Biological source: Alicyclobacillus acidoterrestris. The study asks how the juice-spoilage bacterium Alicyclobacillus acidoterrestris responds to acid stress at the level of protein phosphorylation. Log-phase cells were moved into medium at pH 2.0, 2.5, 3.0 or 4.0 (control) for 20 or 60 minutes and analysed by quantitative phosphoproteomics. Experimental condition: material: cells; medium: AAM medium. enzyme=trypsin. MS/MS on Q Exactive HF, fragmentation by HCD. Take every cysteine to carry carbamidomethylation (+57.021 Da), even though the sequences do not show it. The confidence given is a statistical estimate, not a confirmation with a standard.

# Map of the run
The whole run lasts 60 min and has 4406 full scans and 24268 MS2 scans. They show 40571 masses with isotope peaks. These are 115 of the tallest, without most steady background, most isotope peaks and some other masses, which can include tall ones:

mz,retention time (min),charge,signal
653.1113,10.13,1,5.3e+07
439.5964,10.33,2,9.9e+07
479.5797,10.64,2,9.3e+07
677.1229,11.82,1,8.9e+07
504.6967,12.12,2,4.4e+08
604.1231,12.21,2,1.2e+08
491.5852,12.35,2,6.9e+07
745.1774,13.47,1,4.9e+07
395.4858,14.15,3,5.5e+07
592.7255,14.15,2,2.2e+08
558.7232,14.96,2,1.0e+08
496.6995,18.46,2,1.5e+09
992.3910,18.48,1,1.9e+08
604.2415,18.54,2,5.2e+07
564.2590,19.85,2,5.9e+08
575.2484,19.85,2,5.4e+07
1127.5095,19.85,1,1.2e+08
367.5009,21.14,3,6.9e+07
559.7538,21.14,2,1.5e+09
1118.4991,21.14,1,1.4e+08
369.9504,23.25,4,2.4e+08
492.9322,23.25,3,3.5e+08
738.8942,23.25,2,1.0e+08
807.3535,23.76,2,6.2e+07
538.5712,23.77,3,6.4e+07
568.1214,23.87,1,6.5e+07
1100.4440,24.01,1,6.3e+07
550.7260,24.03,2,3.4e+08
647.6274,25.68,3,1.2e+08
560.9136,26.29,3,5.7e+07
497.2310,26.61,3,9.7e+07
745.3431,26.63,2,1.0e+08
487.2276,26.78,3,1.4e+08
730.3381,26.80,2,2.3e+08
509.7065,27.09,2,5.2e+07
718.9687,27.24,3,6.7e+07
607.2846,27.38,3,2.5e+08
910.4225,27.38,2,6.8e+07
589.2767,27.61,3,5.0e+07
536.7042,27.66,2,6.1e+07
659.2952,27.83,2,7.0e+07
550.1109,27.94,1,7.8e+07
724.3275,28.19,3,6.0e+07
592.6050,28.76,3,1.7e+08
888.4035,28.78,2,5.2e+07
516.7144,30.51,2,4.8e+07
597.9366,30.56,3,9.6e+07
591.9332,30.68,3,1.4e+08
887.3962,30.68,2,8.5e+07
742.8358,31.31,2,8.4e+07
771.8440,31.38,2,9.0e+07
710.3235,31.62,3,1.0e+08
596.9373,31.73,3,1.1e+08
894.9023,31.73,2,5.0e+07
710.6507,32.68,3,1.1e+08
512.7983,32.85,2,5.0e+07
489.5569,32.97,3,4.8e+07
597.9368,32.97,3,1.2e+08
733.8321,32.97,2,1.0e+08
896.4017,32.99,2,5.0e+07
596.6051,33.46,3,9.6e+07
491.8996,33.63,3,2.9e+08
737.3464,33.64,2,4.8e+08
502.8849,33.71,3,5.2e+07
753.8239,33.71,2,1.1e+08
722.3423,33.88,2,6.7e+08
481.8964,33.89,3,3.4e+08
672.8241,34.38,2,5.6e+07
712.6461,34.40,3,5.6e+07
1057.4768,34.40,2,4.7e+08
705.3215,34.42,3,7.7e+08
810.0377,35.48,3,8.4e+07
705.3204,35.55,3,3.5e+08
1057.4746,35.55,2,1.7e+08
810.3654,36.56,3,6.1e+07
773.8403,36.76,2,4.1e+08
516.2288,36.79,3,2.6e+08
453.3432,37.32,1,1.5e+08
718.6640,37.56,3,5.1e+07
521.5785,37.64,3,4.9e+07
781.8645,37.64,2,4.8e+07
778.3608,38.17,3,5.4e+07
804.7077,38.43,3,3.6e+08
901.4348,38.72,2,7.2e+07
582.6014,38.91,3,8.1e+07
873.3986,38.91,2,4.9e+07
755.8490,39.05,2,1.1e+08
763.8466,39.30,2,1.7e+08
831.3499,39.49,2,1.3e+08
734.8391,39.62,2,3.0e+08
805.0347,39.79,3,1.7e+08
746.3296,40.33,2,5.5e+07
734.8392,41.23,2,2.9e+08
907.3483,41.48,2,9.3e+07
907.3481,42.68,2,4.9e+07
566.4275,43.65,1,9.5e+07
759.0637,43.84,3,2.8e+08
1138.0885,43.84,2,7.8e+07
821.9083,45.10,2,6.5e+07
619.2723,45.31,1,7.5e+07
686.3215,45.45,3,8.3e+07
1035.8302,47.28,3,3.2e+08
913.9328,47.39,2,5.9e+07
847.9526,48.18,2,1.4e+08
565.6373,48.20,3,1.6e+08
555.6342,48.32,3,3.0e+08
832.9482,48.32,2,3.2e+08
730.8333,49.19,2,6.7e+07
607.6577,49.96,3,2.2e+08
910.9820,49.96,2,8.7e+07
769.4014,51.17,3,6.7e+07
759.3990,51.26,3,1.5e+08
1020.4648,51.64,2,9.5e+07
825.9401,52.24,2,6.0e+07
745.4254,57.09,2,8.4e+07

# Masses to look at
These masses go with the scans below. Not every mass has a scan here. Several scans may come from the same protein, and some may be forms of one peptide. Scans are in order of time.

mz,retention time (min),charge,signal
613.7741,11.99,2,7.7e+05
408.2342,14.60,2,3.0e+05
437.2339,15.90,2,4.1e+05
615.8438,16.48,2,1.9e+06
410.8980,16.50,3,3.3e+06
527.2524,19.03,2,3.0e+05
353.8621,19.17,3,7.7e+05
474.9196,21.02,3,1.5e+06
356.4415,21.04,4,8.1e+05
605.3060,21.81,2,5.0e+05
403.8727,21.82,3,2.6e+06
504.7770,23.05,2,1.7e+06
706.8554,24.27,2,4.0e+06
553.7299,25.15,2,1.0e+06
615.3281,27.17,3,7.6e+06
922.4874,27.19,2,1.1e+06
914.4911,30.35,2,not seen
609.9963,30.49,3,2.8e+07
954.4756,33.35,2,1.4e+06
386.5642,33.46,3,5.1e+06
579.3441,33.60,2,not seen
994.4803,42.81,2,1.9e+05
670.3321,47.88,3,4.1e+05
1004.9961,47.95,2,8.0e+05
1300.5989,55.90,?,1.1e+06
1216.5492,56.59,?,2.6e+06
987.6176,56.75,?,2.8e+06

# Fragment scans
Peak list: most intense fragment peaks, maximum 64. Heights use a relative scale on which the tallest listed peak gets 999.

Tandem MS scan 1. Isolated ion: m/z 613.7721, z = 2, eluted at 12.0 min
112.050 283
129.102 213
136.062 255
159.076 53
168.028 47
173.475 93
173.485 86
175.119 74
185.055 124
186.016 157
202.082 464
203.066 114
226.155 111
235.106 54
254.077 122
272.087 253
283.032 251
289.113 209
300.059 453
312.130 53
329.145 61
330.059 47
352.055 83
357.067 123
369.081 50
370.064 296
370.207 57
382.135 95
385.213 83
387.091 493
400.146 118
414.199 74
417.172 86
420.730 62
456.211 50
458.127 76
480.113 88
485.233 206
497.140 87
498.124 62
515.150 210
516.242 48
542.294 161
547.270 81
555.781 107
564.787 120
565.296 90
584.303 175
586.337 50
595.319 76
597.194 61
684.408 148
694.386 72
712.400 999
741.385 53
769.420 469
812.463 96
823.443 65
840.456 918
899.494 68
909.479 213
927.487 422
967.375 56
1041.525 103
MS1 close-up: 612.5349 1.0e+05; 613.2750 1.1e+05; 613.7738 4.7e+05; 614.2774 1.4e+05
Labelled peaks: y1 +S[Phospho] (186.016) | y2 +N (300.059) | y3 +S (387.091) | y4 +A (458.127) | y5 +G (515.150) | b2 +KP (226.155) | b4 +SG (370.207) | b6 +TA (542.294) | b8 +AV (712.400) | b9 +G (769.420) | b9++ (385.213) | b10 +A (840.456) | b10++ (420.730) | b11 +S (927.487) | b12 +N (1041.525) | y2-H3PO4 (202.082) | y2-NH3 (283.032) | y3-H3PO4 (289.113) | y3-H2O (369.081) | y3-NH3 (370.064) | y5-H3PO4 (417.172) | y5-H2O (497.140) | y5-NH3 (498.124) | y6-H3PO4 (516.242) | y6-NH3 (597.194) | b7-H2O (595.319) | b8-H2O (694.386) | b11-H2O (909.479) | a10 (812.463) | a11 (899.494) | prec-H3PO4++ (564.787) | internal-GT (159.076) | internal-PSGTA (414.199) | internal-PSGTAA (485.233)
Best hit: KPSGTAAVGASNS[Phospho]
Chance of being right: 99%

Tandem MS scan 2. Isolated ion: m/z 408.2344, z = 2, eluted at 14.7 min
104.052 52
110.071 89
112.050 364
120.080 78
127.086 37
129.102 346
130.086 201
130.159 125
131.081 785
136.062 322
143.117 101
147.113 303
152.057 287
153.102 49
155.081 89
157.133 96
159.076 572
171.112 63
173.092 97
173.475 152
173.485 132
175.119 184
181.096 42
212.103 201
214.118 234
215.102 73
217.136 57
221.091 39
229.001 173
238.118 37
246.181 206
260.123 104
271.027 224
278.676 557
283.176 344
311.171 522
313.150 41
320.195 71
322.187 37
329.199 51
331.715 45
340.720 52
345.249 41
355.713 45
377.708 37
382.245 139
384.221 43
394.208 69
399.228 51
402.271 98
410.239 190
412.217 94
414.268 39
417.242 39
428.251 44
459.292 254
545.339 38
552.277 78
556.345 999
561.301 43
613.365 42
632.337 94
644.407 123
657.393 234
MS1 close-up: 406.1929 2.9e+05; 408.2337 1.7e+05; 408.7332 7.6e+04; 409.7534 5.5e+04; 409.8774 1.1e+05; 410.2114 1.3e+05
Labelled peaks: y1 +K (147.113) | y2 +V (246.181) | y3 +V (345.249) | y4 +G (402.271) | y5 +G (459.292) | y6 +P (556.345) | y6++ (278.676) | y7 +T (657.393) | y7++ (329.199) | b2 +SA (159.076) | b3 +T (260.123) | y1-H2O (129.102) | y1-NH3 (130.086) | y7-H2O++ (320.195) | y8-H2O++ (355.713) | b7-H2O (552.277) | a2 (131.081) | prec-H2O++ (399.228) | internal-PG-CO (127.086) | internal-PG (155.081) | internal-AT (173.092) | internal-PGG (212.103) | internal-GGV (214.118) | internal-PGGV (311.171) | internal-TPGG (313.150) | internal-PGGVV (410.239)
Best hit: SATPGGVVK
Chance of being right: 99%

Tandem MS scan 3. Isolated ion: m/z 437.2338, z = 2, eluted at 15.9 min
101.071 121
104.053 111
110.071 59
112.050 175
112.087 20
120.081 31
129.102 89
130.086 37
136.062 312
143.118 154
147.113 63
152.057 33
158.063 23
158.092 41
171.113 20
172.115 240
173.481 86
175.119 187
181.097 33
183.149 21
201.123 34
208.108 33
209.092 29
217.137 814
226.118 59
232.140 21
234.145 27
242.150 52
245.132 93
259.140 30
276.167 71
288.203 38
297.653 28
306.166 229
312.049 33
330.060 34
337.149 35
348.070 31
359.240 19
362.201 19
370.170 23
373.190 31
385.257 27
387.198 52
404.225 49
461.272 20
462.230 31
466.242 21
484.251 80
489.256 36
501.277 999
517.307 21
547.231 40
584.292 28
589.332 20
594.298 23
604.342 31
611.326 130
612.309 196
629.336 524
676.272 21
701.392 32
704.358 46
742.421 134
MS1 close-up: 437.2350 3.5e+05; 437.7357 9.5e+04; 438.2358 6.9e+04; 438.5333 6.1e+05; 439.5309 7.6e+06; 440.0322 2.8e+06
Labelled peaks: y1 +R (175.119) | y2 +T (276.167) | y3 +Q (404.225) | y4 +P (501.277) | y5 +Q (629.336) | y6 +I (742.421) | b2 +MI (245.132) | b3 +Q (373.190) | y1-NH3 (158.092) | y2-NH3 (259.140) | y3-NH3 (387.198) | y4-NH3 (484.251) | y5-H2O (611.326) | y5-NH3 (612.309) | y5-H2O++ (306.166) | a2 (217.137) | internal-QP (226.118) | internal-IQ (242.150) | immonium Q (101.071) | immonium M (104.053) | immonium R-NH3 (112.087)
Best hit: MIQPQTR
Chance of being right: 99%

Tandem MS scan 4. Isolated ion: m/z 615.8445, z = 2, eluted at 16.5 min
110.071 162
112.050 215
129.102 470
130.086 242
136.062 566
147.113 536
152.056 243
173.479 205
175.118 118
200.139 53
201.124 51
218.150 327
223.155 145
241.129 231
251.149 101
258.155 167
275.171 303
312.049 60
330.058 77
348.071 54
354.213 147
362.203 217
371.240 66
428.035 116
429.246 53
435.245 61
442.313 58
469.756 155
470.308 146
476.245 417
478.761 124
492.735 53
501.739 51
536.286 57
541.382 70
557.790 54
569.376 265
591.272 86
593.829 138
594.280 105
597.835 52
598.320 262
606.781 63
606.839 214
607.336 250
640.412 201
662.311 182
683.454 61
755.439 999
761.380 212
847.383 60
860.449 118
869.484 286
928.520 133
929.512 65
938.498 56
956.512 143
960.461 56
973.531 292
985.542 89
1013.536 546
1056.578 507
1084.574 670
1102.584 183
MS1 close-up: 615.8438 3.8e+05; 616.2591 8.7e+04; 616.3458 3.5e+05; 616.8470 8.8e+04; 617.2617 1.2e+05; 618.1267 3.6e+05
Labelled peaks: y1 +K (147.113) | y2 +A (218.150) | y3 +G (275.171) | y4 +S (362.203) | y5 +N (476.245) | y6 +D (591.272) | y7 +A (662.311) | y8 +V (761.380) | y9 +V (860.449) | y10 +L (973.531) | b2 +TR (258.155) | b3 +L (371.240) | b4 +V (470.308) | b5 +V (569.376) | b6 +A (640.412) | b7 +D (755.439) | b8 +N (869.484) | b8++ (435.245) | b9 +S (956.512) | b9++ (478.761) | b10 +G (1013.536) | b11 +A (1084.574) | y1-H2O (129.102) | y1-NH3 (130.086) | y2-H2O (200.139) | y2-NH3 (201.124) | b2-NH3 (241.129) | b3-NH3 (354.213) | b9-H2O (938.498) | b9-H2O++ (469.756) | a4 (442.313) | a5 (541.382) | a9 (928.520) | a10 (985.542) | a11 (1056.578) | prec-H2O++ (606.839) | prec-H2O++ M+1 (607.336)
Best hit: TRLVVADNSGAK
Chance of being right: 99%

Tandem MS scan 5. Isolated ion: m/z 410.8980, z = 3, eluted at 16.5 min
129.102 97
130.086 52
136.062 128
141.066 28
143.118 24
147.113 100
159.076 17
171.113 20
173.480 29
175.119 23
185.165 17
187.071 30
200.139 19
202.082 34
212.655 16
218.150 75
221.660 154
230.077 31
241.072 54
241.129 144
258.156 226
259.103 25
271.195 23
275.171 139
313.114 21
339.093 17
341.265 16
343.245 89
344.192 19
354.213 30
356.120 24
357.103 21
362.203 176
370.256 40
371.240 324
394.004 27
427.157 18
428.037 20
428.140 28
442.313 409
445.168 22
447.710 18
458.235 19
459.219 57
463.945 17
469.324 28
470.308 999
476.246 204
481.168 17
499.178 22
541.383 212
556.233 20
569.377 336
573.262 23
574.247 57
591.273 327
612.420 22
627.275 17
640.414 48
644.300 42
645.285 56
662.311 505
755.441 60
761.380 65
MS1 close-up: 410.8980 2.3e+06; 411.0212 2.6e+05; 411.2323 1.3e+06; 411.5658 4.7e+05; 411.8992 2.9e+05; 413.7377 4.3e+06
Same neutral mass as scan 4, at another charge and at about the same time. The peaks in common include scan 4's y1, y2, y3, y4, y5, y6, y7 and y8.
Labelled peaks: y1 +K (147.113) | y2 +A (218.150) | y3 +G (275.171) | y4 +S (362.203) | y5 +N (476.246) | y6 +D (591.273) | y7 +A (662.311) | y8 +V (761.380) | b2 +TR (258.156) | b3 +L (371.240) | b4 +V (470.308) | b5 +V (569.377) | b6 +A (640.414) | b7 +D (755.441) | y1-H2O (129.102) | y1-NH3 (130.086) | y2-H2O (200.139) | y4-H2O (344.192) | y5-H2O (458.235) | y5-NH3 (459.219) | y6-H2O (573.262) | y6-NH3 (574.247) | y7-H2O (644.300) | y7-NH3 (645.285) | b2-NH3 (241.129) | b3-NH3 (354.213) | a3 (343.245) | a4 (442.313) | a5 (541.383) | a6 (612.420) | internal-VA-CO (143.118) | internal-AD-CO (159.076) | internal-VA (171.113) | internal-AD (187.071) | internal-NS (202.082) | internal-DN (230.077) | internal-NSG (259.103)
Best hit: TRLVVADNSGAK
Chance of being right: 99%

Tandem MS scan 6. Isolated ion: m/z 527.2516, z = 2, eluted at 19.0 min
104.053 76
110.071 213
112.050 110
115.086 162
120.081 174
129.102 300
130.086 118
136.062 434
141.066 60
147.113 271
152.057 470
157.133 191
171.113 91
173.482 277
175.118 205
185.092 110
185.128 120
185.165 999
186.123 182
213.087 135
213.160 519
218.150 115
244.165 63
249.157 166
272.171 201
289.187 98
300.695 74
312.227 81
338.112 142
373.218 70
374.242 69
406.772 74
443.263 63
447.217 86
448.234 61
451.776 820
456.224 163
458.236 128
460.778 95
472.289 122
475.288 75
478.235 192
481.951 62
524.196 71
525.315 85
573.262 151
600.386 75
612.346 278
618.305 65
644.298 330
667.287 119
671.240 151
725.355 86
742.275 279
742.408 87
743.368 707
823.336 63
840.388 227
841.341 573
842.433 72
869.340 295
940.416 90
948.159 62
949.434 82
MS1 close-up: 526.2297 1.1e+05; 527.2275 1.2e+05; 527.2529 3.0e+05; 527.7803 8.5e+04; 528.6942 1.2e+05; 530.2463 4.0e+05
Labelled peaks: y1 +K (147.113) | y2 +A (218.150) | y6 (671.240) | y7 +A (742.275) | y8 +V (841.341) | y9 +V (940.416) | b2 +LV (213.160) | b3 +V (312.227) | y1-H2O (129.102) | y1-NH3 (130.086) | y5-H3PO4 (458.236) | y6-H3PO4 (573.262) | y7-H3PO4 (644.298) | y8-H3PO4 (743.368) | y8-H2O (823.336) | y9-H3PO4 (842.433) | a2 (185.165) | internal-VA (171.113)
Best hit: LVVADNS[Phospho]GAK
Chance of being right: 99%

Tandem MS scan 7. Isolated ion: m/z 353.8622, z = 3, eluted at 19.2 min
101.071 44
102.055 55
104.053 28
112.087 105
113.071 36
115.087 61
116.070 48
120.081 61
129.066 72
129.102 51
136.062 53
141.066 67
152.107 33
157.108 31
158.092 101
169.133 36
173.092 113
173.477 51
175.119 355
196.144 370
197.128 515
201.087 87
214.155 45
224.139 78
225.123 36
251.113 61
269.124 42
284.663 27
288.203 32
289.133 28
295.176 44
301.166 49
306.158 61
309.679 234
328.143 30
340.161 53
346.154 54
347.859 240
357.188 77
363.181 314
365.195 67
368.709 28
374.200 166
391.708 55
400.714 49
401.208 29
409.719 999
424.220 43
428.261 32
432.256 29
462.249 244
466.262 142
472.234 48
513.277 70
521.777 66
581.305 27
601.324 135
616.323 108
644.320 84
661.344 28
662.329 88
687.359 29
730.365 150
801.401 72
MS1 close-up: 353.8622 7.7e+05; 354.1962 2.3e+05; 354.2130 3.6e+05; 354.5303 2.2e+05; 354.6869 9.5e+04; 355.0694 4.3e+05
Labelled peaks: y1 +R (175.119) | y2 +M (306.158) | y3 +G (363.181) | y4 +V (462.249) | y5++ +R (309.679) | y6++ +E (374.200) | y7++ +A (409.719) | y8++ +L (466.262) | y1-H2O (157.108) | y1-NH3 (158.092) | y2-NH3 (289.133) | y3-NH3 (346.154) | y5-NH3 (601.324) | y5-NH3++ (301.166) | y6-NH3 (730.365) | y6-H2O++ (365.195) | y7-NH3 (801.401) | y7-H2O++ (400.714) | y7-NH3++ (401.208) | b2-H2O (224.139) | b2-NH3 (225.123) | b3-H2O (295.176) | b4-H2O (424.220) | b5-NH3 (581.305) | b7-H2O++ (368.709) | a1 (101.071) | a2 (214.155) | prec-H2O+++ (347.859) | internal-AE-CO (173.092) | internal-AE (201.087) | internal-AER (357.188) | immonium E (102.055) | immonium M (104.053) | immonium R-NH3 (112.087)
Best hit: QLAERVGMR
Chance of being right: 99%

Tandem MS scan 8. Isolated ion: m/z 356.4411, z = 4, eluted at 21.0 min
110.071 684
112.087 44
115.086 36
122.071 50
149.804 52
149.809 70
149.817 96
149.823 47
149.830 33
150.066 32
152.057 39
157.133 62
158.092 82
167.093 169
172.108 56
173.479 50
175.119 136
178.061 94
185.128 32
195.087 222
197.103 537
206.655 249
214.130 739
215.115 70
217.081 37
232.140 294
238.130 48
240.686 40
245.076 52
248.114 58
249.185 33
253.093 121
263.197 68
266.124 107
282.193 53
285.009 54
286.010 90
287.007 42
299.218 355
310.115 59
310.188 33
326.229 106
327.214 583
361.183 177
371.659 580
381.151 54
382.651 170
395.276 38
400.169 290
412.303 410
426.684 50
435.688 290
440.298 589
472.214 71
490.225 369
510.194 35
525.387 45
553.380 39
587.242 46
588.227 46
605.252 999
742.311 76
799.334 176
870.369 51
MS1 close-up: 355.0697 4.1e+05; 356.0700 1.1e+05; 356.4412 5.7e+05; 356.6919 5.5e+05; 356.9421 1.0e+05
Labelled peaks: y1 +R (175.119) | y2 +G (232.140) | y3 +E (361.183) | y4 +E (490.225) | y5 +D (605.252) | y6 +H (742.311) | y6++ (371.659) | y7 +G (799.334) | y7++ (400.169) | y8 +A (870.369) | y8++ (435.688) | b2 +GR (214.130) | b3 +L (327.214) | b4 +L (440.298) | b5 +L (553.380) | y1-NH3 (158.092) | y2-NH3 (215.115) | y4-H2O (472.214) | y5-H2O (587.242) | y5-NH3 (588.227) | y8-H2O++ (426.684) | b2-NH3 (197.103) | b3-NH3 (310.188) | a3 (299.218) | a4 (412.303) | a5 (525.387) | internal-LA-CO (157.133) | internal-GH-CO (167.093) | internal-LA (185.128) | internal-GH (195.087) | internal-DE-CO (217.081) | internal-DE (245.076) | internal-HD (253.093) | internal-AGH (266.124) | internal-GHD (310.115) | internal-AGHD (381.151) | immonium H (110.071) | immonium R-NH3 (112.087)
Best hit: GRLLLAGHDEEGR
Chance of being right: 99%

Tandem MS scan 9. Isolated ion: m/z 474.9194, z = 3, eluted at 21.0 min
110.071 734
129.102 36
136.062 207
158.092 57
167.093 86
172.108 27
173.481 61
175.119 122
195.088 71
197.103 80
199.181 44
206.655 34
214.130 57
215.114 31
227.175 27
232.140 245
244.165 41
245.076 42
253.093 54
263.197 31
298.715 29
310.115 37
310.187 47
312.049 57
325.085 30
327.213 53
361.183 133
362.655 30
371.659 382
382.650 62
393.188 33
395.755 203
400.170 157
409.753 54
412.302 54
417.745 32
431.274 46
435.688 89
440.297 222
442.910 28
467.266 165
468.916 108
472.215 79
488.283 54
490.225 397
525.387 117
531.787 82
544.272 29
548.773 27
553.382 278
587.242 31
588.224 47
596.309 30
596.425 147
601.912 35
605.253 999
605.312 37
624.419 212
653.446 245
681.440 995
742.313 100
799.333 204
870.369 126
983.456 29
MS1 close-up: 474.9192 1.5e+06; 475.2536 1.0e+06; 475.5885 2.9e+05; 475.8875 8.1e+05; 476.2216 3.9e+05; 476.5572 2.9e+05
The same neutral mass as scan 8, in a different charge state and at about the same time. Shared peaks include scan 8's y4, y5, y6, y6++, y7, y7++, y8 and y8++.
Labelled peaks: y1 +R (175.119) | y2 +G (232.140) | y3 +E (361.183) | y4 +E (490.225) | y5 +D (605.253) | y6 +H (742.313) | y6++ (371.659) | y7 +G (799.333) | y7++ (400.170) | y8 +A (870.369) | y8++ (435.688) | y9 +L (983.456) | y10++ +L (548.773) | y11++ +L (605.312) | b2 +GR (214.130) | b3 +L (327.213) | b4 +L (440.297) | b5 +L (553.382) | b6 +A (624.419) | b7 +G (681.440) | b8++ +H (409.753) | b9++ +D (467.266) | b10++ +E (531.787) | b11++ +E (596.309) | y1-NH3 (158.092) | y2-NH3 (215.114) | y4-H2O (472.215) | y5-H2O (587.242) | y5-NH3 (588.224) | y6-H2O++ (362.655) | b2-NH3 (197.103) | b3-NH3 (310.187) | a4 (412.302) | a5 (525.387) | a6 (596.425) | a7 (653.446) | prec-H2O+++ (468.916) | internal-GH-CO (167.093) | internal-GH (195.088) | internal-LL-CO (199.181) | internal-LL (227.175) | internal-DE (245.076) | internal-HD (253.093) | internal-GHD (310.115) | immonium H (110.071)
Best hit: GRLLLAGHDEEGR
Chance of being right: 99%

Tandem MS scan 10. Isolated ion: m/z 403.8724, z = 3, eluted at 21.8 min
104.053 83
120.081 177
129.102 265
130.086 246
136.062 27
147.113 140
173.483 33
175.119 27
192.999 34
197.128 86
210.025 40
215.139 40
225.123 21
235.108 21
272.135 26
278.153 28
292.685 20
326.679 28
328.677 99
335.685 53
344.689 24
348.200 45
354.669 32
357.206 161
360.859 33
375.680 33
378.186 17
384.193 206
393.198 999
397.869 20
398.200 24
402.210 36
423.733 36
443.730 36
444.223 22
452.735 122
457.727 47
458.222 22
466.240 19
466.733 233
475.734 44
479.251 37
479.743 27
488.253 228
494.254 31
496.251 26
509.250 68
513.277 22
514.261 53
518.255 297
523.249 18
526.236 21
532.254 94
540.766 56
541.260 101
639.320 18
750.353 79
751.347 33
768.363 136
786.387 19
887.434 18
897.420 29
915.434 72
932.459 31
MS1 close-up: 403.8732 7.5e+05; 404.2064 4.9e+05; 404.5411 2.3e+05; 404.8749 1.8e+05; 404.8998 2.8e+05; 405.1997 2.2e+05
Labelled peaks: y1 +K (147.113) | y2 +M (278.153) | y8+++ (360.859) | b4 (514.261) | b5++ +R (335.685) | b6++ +D (393.198) | b7 +F (932.459) | b7++ (466.733) | b8++ +M (532.254) | y1-H2O (129.102) | y1-NH3 (130.086) | y7-NH3++ (475.734) | b2-H2O (225.123) | b4-H2O (496.251) | b5-H2O++ (326.679) | b6-NH3 (768.363) | b6-H2O++ (384.193) | b7-NH3 (915.434) | b7-H2O++ (457.727) | b7-NH3++ (458.222) | b8-H2O++ (523.249) | a2 (215.139) | prec-H2O+++ (397.869) | prec-NH3+++ (398.200) | internal-RD (272.135) | immonium M (104.053) | immonium F (120.081)
Best hit: ELRDRDFMK
Chance of being right: 99%

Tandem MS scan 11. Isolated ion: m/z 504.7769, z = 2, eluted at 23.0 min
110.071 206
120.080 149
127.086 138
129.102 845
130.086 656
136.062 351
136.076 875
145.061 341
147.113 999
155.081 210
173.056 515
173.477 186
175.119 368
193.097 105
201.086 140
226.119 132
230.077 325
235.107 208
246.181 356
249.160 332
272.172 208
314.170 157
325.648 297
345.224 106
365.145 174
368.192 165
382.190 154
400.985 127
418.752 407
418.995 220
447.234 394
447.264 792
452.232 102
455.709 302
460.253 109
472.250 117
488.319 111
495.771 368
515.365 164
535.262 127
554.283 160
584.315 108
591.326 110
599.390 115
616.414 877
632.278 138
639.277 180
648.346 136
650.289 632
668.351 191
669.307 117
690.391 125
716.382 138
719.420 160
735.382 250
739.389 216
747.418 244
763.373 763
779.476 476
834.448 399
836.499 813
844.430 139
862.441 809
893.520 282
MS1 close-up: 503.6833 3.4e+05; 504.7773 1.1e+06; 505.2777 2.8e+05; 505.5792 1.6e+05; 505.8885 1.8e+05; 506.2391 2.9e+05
Labelled peaks: y1 +K (147.113) | y2 +V (246.181) | y4 +RI (515.365) | y5 +T (616.414) | y6 +Y (779.476) | y7 +G (836.499) | y7++ (418.752) | y8 +G (893.520) | y8++ (447.264) | b2 +N[Deamidated]G (173.056) | b3 +G (230.077) | b6 +YTR (650.289) | b6++ (325.648) | b7 +I (763.373) | b7++ (382.190) | b8 +V (862.441) | y1-H2O (129.102) | y1-NH3 (130.086) | y5-NH3 (599.390) | b6-H2O (632.278) | b8-H2O (844.430) | a2 (145.061) | a7 (735.382) | a8 (834.448) | prec-H2O++ (495.771) | immonium Y (136.076)
Best hit: N[Deamidated]GGYTRIVK
Chance of being right: 99%

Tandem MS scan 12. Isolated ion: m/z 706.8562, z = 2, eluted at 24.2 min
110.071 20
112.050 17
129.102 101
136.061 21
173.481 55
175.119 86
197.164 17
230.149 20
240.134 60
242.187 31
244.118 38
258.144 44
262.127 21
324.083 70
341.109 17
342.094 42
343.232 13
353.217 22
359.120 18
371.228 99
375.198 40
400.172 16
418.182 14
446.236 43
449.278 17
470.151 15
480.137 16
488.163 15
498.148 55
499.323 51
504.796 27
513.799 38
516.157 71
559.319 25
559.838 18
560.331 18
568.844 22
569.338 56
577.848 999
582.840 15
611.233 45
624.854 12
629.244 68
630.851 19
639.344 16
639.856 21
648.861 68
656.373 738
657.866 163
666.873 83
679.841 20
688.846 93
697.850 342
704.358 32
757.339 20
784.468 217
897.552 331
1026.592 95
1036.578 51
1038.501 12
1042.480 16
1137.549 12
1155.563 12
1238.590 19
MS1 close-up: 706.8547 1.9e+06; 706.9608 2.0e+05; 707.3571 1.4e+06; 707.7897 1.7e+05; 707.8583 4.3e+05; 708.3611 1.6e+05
Labelled peaks: nothing assigned
Best hit: not identified

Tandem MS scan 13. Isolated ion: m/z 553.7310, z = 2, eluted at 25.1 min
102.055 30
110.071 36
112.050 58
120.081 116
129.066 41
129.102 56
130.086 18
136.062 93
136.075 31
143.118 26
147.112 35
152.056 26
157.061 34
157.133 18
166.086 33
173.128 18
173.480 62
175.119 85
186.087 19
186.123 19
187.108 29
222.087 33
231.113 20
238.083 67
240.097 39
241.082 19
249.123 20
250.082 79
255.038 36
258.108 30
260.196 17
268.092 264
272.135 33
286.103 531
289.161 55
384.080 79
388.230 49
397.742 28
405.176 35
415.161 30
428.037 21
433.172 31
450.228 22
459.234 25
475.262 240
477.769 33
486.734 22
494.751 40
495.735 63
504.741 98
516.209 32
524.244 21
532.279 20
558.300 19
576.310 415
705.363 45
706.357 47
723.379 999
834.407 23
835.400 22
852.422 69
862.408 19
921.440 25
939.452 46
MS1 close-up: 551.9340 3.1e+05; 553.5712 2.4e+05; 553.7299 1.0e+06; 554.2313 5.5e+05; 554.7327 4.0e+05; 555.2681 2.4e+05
Labelled peaks: y1 +R (175.119) | y2 +N (289.161) | y3 +V (388.230) | y4 +S (475.262) | y5 +T (576.310) | y6 +F (723.379) | y7 +E (852.422) | y8 +S (939.452) | b2 +S[Phospho]S (255.038) | b3 +E (384.080) | y2-NH3 (272.135) | y5-H2O (558.300) | y6-H2O (705.363) | y6-NH3 (706.357) | y7-H2O (834.407) | y7-NH3 (835.400) | y8-H2O (921.440) | b2-H3PO4 (157.061) | b3-H3PO4 (286.103) | b4-H3PO4 (433.172) | prec-H3PO4++ (504.741) | internal-SV (187.108) | internal-FT-H2O (231.113) | internal-FT (249.123) | immonium E (102.055) | immonium F (120.081)
Best hit: S[Phospho]SEFTSVNR
Chance of being right: 90%
Could also be: SS[Phospho]EFTSVNR (prob. 10%)

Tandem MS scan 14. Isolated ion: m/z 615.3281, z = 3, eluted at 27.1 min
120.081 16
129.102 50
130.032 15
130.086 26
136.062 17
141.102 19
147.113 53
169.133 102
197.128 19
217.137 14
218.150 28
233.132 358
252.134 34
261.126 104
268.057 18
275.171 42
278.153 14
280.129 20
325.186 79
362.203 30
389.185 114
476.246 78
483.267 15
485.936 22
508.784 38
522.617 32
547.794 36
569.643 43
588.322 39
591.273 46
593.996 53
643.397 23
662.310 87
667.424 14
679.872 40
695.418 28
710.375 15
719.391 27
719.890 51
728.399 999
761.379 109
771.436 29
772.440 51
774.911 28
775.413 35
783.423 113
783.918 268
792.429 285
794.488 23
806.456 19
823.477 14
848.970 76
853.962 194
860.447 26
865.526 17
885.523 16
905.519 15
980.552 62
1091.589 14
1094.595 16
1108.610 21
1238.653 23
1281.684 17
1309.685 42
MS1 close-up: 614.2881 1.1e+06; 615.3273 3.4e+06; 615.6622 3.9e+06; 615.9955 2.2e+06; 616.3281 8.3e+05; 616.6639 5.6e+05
Relative to scan 4, the neutral mass is about 613.29 Da heavier. Shared peaks include that scan's y2, y3, y4, y5, y6, y7, y8 and y9.
Labelled peaks: y1 +K (147.113) | y2 +A (218.150) | y3 +G (275.171) | y4 +S (362.203) | y5 +N (476.246) | y6 +D (591.273) | y7 +A (662.310) | y8 +V (761.379) | y9 +V (860.447) | y13++ (679.872) | y14++ +P (728.399) | y14+++ (485.936) | y15++ +Q (792.429) | y16++ +I (848.970) | b2 +M[Oxidation]I (261.126) | b3 +Q (389.185) | y1-H2O (129.102) | y1-NH3 (130.086) | y14-H2O++ (719.391) | y14-NH3++ (719.890) | y15-H2O++ (783.423) | y15-NH3++ (783.918) | b2-CH4SO (197.128) | b3-CH4SO (325.186) | a2 (233.132) | prec-CH4SO+++ (593.996) | internal-PQTR (483.267) | internal-PQTRLV (695.418)
Best hit: M[Oxidation]IQPQTRLVVADNSGAK
Chance of being right: 99%

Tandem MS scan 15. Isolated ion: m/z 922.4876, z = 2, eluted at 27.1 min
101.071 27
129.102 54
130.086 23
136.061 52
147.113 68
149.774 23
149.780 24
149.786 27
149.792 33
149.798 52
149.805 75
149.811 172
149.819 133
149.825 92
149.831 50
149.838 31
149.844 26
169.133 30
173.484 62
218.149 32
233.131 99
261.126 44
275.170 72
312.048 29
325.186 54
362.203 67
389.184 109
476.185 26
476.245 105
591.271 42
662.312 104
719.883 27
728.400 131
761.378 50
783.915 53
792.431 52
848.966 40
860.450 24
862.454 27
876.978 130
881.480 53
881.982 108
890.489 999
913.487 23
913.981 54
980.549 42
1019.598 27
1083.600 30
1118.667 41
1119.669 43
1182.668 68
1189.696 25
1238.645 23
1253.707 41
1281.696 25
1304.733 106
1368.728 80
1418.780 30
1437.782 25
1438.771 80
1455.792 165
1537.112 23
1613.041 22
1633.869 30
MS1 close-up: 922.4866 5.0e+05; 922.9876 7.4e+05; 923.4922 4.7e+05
The same neutral mass as scan 14, at another charge and at about the same time. Shared peaks include scan 14's y5, y6, y7, y8, y9, y14++, y15++ and y16++.
Labelled peaks: y1 +K (147.113) | y2 +A (218.149) | y3 +G (275.170) | y4 +S (362.203) | y5 +N (476.245) | y6 +D (591.271) | y7 +A (662.312) | y8 +V (761.378) | y9 +V (860.450) | y14 (1455.792) | y14++ (728.400) | y15++ +Q (792.431) | y16++ +I (848.966) | b2 +M[Oxidation]I (261.126) | b3 +Q (389.184) | b9 (1083.600) | b10 +V (1182.668) | b11 +A (1253.707) | b12 +D (1368.728) | y1-H2O (129.102) | y1-NH3 (130.086) | y14-H2O (1437.782) | y14-NH3 (1438.771) | y14-NH3++ (719.883) | y15-NH3++ (783.915) | b3-CH4SO (325.186) | b9-CH4SO (1019.598) | b10-CH4SO (1118.667) | b11-CH4SO (1189.696) | b12-CH4SO (1304.733) | b13-CH4SO (1418.780) | b16-CH4SO (1633.869) | a2 (233.131) | prec-CH4SO++ (890.489) | prec-H2O++ (913.487) | prec-NH3++ (913.981) | immonium Q (101.071) | b10-CH4SO M+1 (1119.669)
Best hit: M[Oxidation]IQPQTRLVVADNSGAK
Chance of being right: 99%

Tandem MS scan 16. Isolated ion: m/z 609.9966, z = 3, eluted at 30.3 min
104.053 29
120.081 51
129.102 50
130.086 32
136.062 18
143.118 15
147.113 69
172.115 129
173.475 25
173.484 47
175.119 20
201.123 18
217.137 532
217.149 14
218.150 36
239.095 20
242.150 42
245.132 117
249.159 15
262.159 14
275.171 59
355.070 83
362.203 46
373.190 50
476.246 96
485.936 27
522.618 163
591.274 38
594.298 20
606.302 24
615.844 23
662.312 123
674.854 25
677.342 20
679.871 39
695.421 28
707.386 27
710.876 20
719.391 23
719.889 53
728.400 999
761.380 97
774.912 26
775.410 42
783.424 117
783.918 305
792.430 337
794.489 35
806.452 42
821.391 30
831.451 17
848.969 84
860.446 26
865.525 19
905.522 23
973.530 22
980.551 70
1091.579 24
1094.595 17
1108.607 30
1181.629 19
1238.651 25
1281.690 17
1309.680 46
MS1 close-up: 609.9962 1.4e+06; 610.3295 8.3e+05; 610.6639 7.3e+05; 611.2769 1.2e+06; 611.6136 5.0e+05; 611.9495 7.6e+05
Compared with scan 15, the neutral mass is about 15.99 Da lighter. The peaks in common include scan 15's y5, y6, y7, y8, y9, y14++, y15++ and y16++. Shifted by that mass: that scan's b2 to 245.132, b3 to 373.190.
Labelled peaks: y1 +K (147.113) | y2 +A (218.150) | y3 +G (275.171) | y4 +S (362.203) | y5 +N (476.246) | y6 +D (591.274) | y7 +A (662.312) | y8 +V (761.380) | y9 +V (860.446) | y10 +L (973.530) | y12++ +TR (615.844) | y13++ +Q (679.871) | y14++ +P (728.400) | y14+++ (485.936) | y15++ +Q (792.430) | y16++ +I (848.969) | b2 +MI (245.132) | b3 +Q (373.190) | y1-H2O (129.102) | y1-NH3 (130.086) | y2-NH3 (201.123) | y14-H2O++ (719.391) | y14-NH3++ (719.889) | y15-H2O++ (783.424) | y15-NH3++ (783.918) | a2 (217.137) | internal-IQ (242.150) | internal-PQTRLV (695.421) | immonium M (104.053)
Best hit: MIQPQTRLVVADNSGAK
Chance of being right: 99%

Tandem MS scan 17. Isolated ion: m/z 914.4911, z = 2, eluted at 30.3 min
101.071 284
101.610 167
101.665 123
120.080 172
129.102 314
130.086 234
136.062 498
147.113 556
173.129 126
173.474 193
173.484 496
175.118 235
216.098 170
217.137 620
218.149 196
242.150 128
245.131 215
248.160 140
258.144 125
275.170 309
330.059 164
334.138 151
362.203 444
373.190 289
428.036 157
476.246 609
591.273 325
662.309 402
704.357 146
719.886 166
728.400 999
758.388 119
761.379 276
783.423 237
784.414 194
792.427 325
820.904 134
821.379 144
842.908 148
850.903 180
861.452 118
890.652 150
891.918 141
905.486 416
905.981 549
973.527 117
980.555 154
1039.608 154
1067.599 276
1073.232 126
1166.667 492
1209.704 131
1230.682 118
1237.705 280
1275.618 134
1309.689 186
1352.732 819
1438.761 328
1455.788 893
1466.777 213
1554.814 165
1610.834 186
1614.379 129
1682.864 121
The same neutral mass as scan 16, in a different charge state and at about the same time. Recurring here: that scan's y4, y5, y6, y7, y8, y10, y14++ and y15++.
Labelled peaks: y1 +K (147.113) | y2 +A (218.149) | y3 +G (275.170) | y4 +S (362.203) | y5 +N (476.246) | y6 +D (591.273) | y7 +A (662.309) | y8 +V (761.379) | y10 +LV (973.527) | y12 +TR (1230.682) | y14 +PQ (1455.788) | y14++ (728.400) | y15++ +Q (792.427) | b2 +MI (245.131) | b3 +Q (373.190) | b9 (1067.599) | b10 +V (1166.667) | b11 +A (1237.705) | b12 +D (1352.732) | b13 +N (1466.777) | b15 +SG (1610.834) | y1-H2O (129.102) | y1-NH3 (130.086) | y3-NH3 (258.144) | y14-NH3 (1438.761) | y14-NH3++ (719.886) | y15-H2O++ (783.423) | a2 (217.137) | a9 (1039.608) | a11 (1209.704) | prec-H2O++ (905.486) | prec-NH3++ (905.981) | internal-SGA (216.098) | internal-IQ (242.150) | immonium Q (101.071)
Best hit: MIQPQTRLVVADNSGAK
Chance of being right: 99%

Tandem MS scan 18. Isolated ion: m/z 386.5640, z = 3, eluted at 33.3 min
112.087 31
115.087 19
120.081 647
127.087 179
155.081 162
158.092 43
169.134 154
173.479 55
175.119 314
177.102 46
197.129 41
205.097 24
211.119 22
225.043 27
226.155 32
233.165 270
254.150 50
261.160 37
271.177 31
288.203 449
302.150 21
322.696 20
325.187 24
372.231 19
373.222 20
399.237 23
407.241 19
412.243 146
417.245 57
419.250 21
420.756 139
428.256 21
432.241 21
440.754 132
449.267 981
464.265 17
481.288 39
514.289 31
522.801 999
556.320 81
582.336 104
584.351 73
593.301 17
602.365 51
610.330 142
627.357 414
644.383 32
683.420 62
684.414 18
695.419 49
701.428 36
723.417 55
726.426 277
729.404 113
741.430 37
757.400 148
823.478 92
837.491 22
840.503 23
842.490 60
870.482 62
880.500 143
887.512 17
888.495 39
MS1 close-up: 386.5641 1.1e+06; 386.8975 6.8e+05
Labelled peaks: y1 +R (175.119) | y2 +L (288.203) | y3 +E (417.245) | y5 +AR (644.383) | y5++ (322.696) | y6++ +V (372.231) | y7 +P (840.503) | y7++ (420.756) | y8++ +G (449.267) | y9++ +F (522.801) | b2 +IF (261.160) | b8 (870.482) | y1-NH3 (158.092) | y2-NH3 (271.177) | y3-H2O (399.237) | y4-NH3 (556.320) | y5-NH3 (627.357) | y6-NH3 (726.426) | y7-NH3 (823.478) | y7-NH3++ (412.243) | y8-NH3 (880.500) | y8-NH3++ (440.754) | y9-NH3++ (514.289) | a2 (233.165) | a8 (842.490) | internal-GP-CO (127.087) | internal-GP (155.081) | internal-PV-CO (169.134) | internal-FG-CO (177.102) | internal-PV (197.129) | internal-FG (205.097) | internal-GPV (254.150) | internal-FGP (302.150) | internal-GPVA (325.187) | immonium R-NH3 (112.087) | immonium F (120.081)
Best hit: IFGPVARELR
Chance of being right: 99%

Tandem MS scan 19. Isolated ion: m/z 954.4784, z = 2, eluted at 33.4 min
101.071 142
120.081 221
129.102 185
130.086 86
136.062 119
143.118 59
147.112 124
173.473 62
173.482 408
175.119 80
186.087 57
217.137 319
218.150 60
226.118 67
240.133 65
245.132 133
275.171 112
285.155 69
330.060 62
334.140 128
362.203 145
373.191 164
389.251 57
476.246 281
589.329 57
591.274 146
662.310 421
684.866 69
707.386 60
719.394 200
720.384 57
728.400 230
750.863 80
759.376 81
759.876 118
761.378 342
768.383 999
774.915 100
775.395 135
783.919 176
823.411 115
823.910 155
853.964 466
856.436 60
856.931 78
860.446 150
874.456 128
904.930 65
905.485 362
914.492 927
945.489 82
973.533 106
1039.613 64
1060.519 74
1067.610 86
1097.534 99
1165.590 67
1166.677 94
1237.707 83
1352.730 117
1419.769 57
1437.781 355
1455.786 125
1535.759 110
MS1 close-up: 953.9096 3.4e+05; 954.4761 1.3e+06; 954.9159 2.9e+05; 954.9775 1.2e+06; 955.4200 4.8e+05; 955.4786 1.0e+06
Against scan 16, the neutral mass is about 79.97 Da heavier. Recurring here: scan 16's y3, y4, y5, y6, y7, y8, y9 and y10. Moved by the same mass, divided by the ion's charge: that scan's y14++ to 768.383.
Labelled peaks: y1 +K (147.112) | y2 +A (218.150) | y3 +G (275.171) | y4 +S (362.203) | y5 +N (476.246) | y6 +D (591.274) | y7 +A (662.310) | y8 +V (761.378) | y9 +V (860.446) | y10 +L (973.533) | y14 (1535.759) | y14++ (768.383) | b2 +MI (245.132) | b3 +Q (373.191) | y1-H2O (129.102) | y1-NH3 (130.086) | y14-H3PO4 (1437.781) | y14-H3PO4++ (719.394) | y14-H2O++ (759.376) | y14-NH3++ (759.876) | y15-H2O++ (823.411) | a2 (217.137) | prec-H3PO4++ (905.485) | internal-QP (226.118) | immonium Q (101.071) | y15-H2O++ M+1 (823.910)
Best hit: MIQPQT[Phospho]RLVVADNSGAK
Chance of being right: 99%

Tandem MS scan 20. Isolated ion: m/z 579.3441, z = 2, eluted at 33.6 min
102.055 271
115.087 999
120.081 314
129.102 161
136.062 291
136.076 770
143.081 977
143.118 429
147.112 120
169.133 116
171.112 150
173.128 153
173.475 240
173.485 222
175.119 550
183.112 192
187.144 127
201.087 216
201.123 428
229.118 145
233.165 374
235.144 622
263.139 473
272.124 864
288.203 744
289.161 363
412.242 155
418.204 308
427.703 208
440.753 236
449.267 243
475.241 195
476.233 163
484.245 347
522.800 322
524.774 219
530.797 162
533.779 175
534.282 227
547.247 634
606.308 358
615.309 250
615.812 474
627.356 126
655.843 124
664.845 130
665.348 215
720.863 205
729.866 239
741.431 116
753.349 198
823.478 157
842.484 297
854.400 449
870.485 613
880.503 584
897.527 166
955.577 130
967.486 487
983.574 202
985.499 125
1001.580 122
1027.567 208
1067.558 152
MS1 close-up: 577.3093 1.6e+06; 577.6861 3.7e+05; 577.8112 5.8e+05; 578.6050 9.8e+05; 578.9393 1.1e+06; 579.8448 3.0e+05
Same neutral mass as scan 18, at another charge and at about the same time. The peaks in common include that scan's b8, y1, y2, y8++ and y9++.
Labelled peaks: y1 +R (175.119) | y2 +L (288.203) | y8 (897.527) | y8++ (449.267) | y9++ +F (522.800) | b8 (870.485) | b9 +L (983.574) | y5-NH3 (627.356) | y7-NH3 (823.478) | y7-NH3++ (412.242) | y8-NH3 (880.503) | y8-NH3++ (440.753) | y9-NH3 (1027.567) | a2 (233.165) | a8 (842.484) | a9 (955.577) | immonium E (102.055) | immonium F (120.081)
Best hit: IFGPVARELR
Chance of being right: 99%

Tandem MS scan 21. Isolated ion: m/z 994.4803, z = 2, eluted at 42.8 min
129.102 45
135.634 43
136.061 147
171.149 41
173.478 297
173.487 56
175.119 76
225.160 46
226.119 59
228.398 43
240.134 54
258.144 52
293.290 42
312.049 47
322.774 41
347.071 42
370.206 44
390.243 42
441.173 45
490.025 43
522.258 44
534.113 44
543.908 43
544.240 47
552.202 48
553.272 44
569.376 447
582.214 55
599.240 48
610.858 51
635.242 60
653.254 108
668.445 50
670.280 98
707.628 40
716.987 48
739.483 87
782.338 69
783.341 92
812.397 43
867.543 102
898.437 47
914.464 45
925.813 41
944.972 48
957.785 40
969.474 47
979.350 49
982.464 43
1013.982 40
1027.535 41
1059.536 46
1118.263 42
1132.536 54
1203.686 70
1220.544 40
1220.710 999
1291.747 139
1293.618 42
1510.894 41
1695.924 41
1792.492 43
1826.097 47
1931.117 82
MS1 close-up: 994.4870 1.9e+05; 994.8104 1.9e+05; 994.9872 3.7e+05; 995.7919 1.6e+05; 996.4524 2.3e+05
Labelled peaks: y1 +R (175.119) | y5 (569.376) | y6 +V (668.445) | y7 +A (739.483) | y8 +Q (867.543) | y11 +PQQ (1220.710) | y11++ (610.858) | y12 +A (1291.747) | y11-NH3 (1203.686) | b5-H3PO4 (441.173) | b7-H3PO4 (599.240) | b8-H3PO4 (670.280) | internal-PQ (226.119) | internal-AAP (240.134) | internal-PQQQA (553.272)
Best hit: GGNT[Phospho]ESAAPQQQAVPALLR
Chance of being right: 50%
Could also be: GGNTES[Phospho]AAPQQQAVPALLR (prob. 35%)

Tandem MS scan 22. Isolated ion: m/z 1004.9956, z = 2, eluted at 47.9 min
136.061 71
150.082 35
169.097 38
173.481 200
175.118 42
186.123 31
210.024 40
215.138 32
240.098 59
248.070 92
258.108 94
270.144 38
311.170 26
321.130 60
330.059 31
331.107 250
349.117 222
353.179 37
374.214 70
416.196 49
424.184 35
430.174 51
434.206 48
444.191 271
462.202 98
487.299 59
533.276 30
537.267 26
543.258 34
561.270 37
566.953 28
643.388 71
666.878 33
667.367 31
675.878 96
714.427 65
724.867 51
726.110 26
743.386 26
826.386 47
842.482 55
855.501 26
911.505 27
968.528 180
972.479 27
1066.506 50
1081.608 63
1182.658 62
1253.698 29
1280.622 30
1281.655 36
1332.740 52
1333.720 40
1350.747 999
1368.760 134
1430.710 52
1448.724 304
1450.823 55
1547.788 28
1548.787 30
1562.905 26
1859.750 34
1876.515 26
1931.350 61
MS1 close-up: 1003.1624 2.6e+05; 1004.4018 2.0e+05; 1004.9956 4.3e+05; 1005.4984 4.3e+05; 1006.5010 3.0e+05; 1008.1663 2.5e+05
Labelled peaks: y1 +R (175.118) | y4 +GAA (374.214) | y5 +L (487.299) | y7 +GV (643.388) | y8 +A (714.427) | y9 +Q (842.482) | y11 +GS[Phospho] (1066.506) | y15 (1448.724) | y15++ (724.867) | y16 +V (1547.788) | b2 +SC (248.070) | b3 +T (349.117) | b4 +I (462.202) | b5 +V (561.270) | y10-H3PO4 (911.505) | y11-H3PO4 (968.528) | y12-H3PO4 (1081.608) | y13-H3PO4 (1182.658) | y14-H3PO4 (1253.698) | y15-H3PO4 (1350.747) | y15-H2O (1430.710) | y15-H3PO4++ (675.878) | y17-H3PO4 (1562.905) | b3-H2O (331.107) | b4-H2O (444.191) | b5-H2O (543.258) | a4 (434.206) | a5 (533.276) | internal-PA (169.097) | internal-TI (215.138) | internal-PAT (270.144) | y16 M+1 (1548.787)
Best hit: SCTIVPATLGS[Phospho]QAGVLGAAR
Chance of being right: 99%

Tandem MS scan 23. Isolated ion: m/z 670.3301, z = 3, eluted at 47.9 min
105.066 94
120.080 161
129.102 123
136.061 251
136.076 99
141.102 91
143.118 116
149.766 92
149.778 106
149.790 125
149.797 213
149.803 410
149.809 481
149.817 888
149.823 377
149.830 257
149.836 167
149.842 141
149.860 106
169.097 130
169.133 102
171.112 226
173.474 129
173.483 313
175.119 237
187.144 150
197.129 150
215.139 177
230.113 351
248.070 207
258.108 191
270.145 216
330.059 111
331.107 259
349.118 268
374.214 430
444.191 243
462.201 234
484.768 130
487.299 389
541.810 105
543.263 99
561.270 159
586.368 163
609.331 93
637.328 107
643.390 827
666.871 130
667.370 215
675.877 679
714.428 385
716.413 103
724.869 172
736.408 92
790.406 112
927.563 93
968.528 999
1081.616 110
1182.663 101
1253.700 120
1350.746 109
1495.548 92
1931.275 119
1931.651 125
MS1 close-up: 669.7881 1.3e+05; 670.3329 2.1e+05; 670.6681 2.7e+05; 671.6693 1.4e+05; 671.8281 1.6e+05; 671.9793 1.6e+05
The same neutral mass as scan 22, in a different charge state and at about the same time. Recurring here: that scan's b4, b5, y1, y4, y5, y7, y8 and y15++.
Labelled peaks: y1 +R (175.119) | y4 +GAA (374.214) | y5 +L (487.299) | y6 +V (586.368) | y7 +G (643.390) | y8 +A (714.428) | y15++ (724.869) | b2 +SC (248.070) | b3 +T (349.118) | b4 +I (462.201) | b5 +V (561.270) | y11-H3PO4 (968.528) | y11-H3PO4++ (484.768) | y12-H3PO4 (1081.616) | y13-H3PO4 (1182.663) | y14-H3PO4 (1253.700) | y15-H3PO4 (1350.746) | y15-H3PO4++ (675.877) | b3-H2O (331.107) | b4-H2O (444.191) | b5-H2O (543.263) | internal-PA-CO (141.102) | internal-LG-CO (143.118) | internal-PA (169.097) | internal-VP-CO (169.133) | internal-LG (171.112) | internal-TI-CO (187.144) | internal-VP (197.129) | internal-TI (215.139) | internal-PAT (270.145)
Best hit: SCTIVPATLGS[Phospho]QAGVLGAAR
Chance of being right: 90%

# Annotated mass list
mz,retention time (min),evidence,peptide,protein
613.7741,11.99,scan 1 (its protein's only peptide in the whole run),KPSGTAAVGASNS[Phospho],rho (rests on one peptide)
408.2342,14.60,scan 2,SATPGGVVK,rplN
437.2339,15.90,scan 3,MIQPQTR,rplN
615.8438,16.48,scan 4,TRLVVADNSGAK,rplN
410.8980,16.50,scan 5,TRLVVADNSGAK,rplN
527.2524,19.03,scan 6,LVVADNS[Phospho]GAK,rplN
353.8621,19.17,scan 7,QLAERVGMR,Iron-sulfur cluster carrier protein (T0D892)
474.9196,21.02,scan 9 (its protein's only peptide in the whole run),GRLLLAGHDEEGR,YojF family protein (T0BS16) (rests on one peptide)
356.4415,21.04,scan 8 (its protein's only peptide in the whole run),GRLLLAGHDEEGR,YojF family protein (T0BS16) (rests on one peptide)
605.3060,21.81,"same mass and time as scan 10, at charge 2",ELRDRDFMK,rplN
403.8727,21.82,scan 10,ELRDRDFMK,rplN
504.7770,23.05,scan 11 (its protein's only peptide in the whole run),N[Deamidated]GGYTRIVK,rplQ (rests on one peptide)
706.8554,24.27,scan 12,no label,-
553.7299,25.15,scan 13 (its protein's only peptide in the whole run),S[Phospho]SEFTSVNR (site uncertain),EAL domain-containing protein (T0C9C3) (rests on one peptide)
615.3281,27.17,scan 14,M[Oxidation]IQPQTRLVVADNSGAK,rplN
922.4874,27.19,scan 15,M[Oxidation]IQPQTRLVVADNSGAK,rplN
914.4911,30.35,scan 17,MIQPQTRLVVADNSGAK,rplN
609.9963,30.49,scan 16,MIQPQTRLVVADNSGAK,rplN
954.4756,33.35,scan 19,MIQPQT[Phospho]RLVVADNSGAK,rplN
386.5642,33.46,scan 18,IFGPVARELR,rplN
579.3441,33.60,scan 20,IFGPVARELR,rplN
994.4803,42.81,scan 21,GGNT[Phospho]ESAAPQQQAVPALLR (site uncertain),Iron-sulfur cluster carrier protein (T0D892)
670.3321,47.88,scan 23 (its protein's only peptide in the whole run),SCTIVPATLGS[Phospho]QAGVLGAAR,ROK family protein (A0A9E7CZZ0) (rests on one peptide)
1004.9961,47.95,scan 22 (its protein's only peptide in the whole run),SCTIVPATLGS[Phospho]QAGVLGAAR,ROK family protein (A0A9E7CZZ0) (rests on one peptide)
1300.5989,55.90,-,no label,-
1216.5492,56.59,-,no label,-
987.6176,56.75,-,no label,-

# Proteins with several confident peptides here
- Scans 2, 3, 4, 5, 6, 10, 14, 15, 16, 17, 18, 19 and 20: 7 peptides of Large ribosomal subunit protein uL14 (rplN, T0D825). These scans cover residues 1-17, 45-53 and 98-113 of its 122 residues.
- Scans 7 and 21: 2 peptides of Iron-sulfur cluster carrier protein (K1I37_01855, T0D892). These scans cover residues 94-112 and 347-355 of its 367 residues.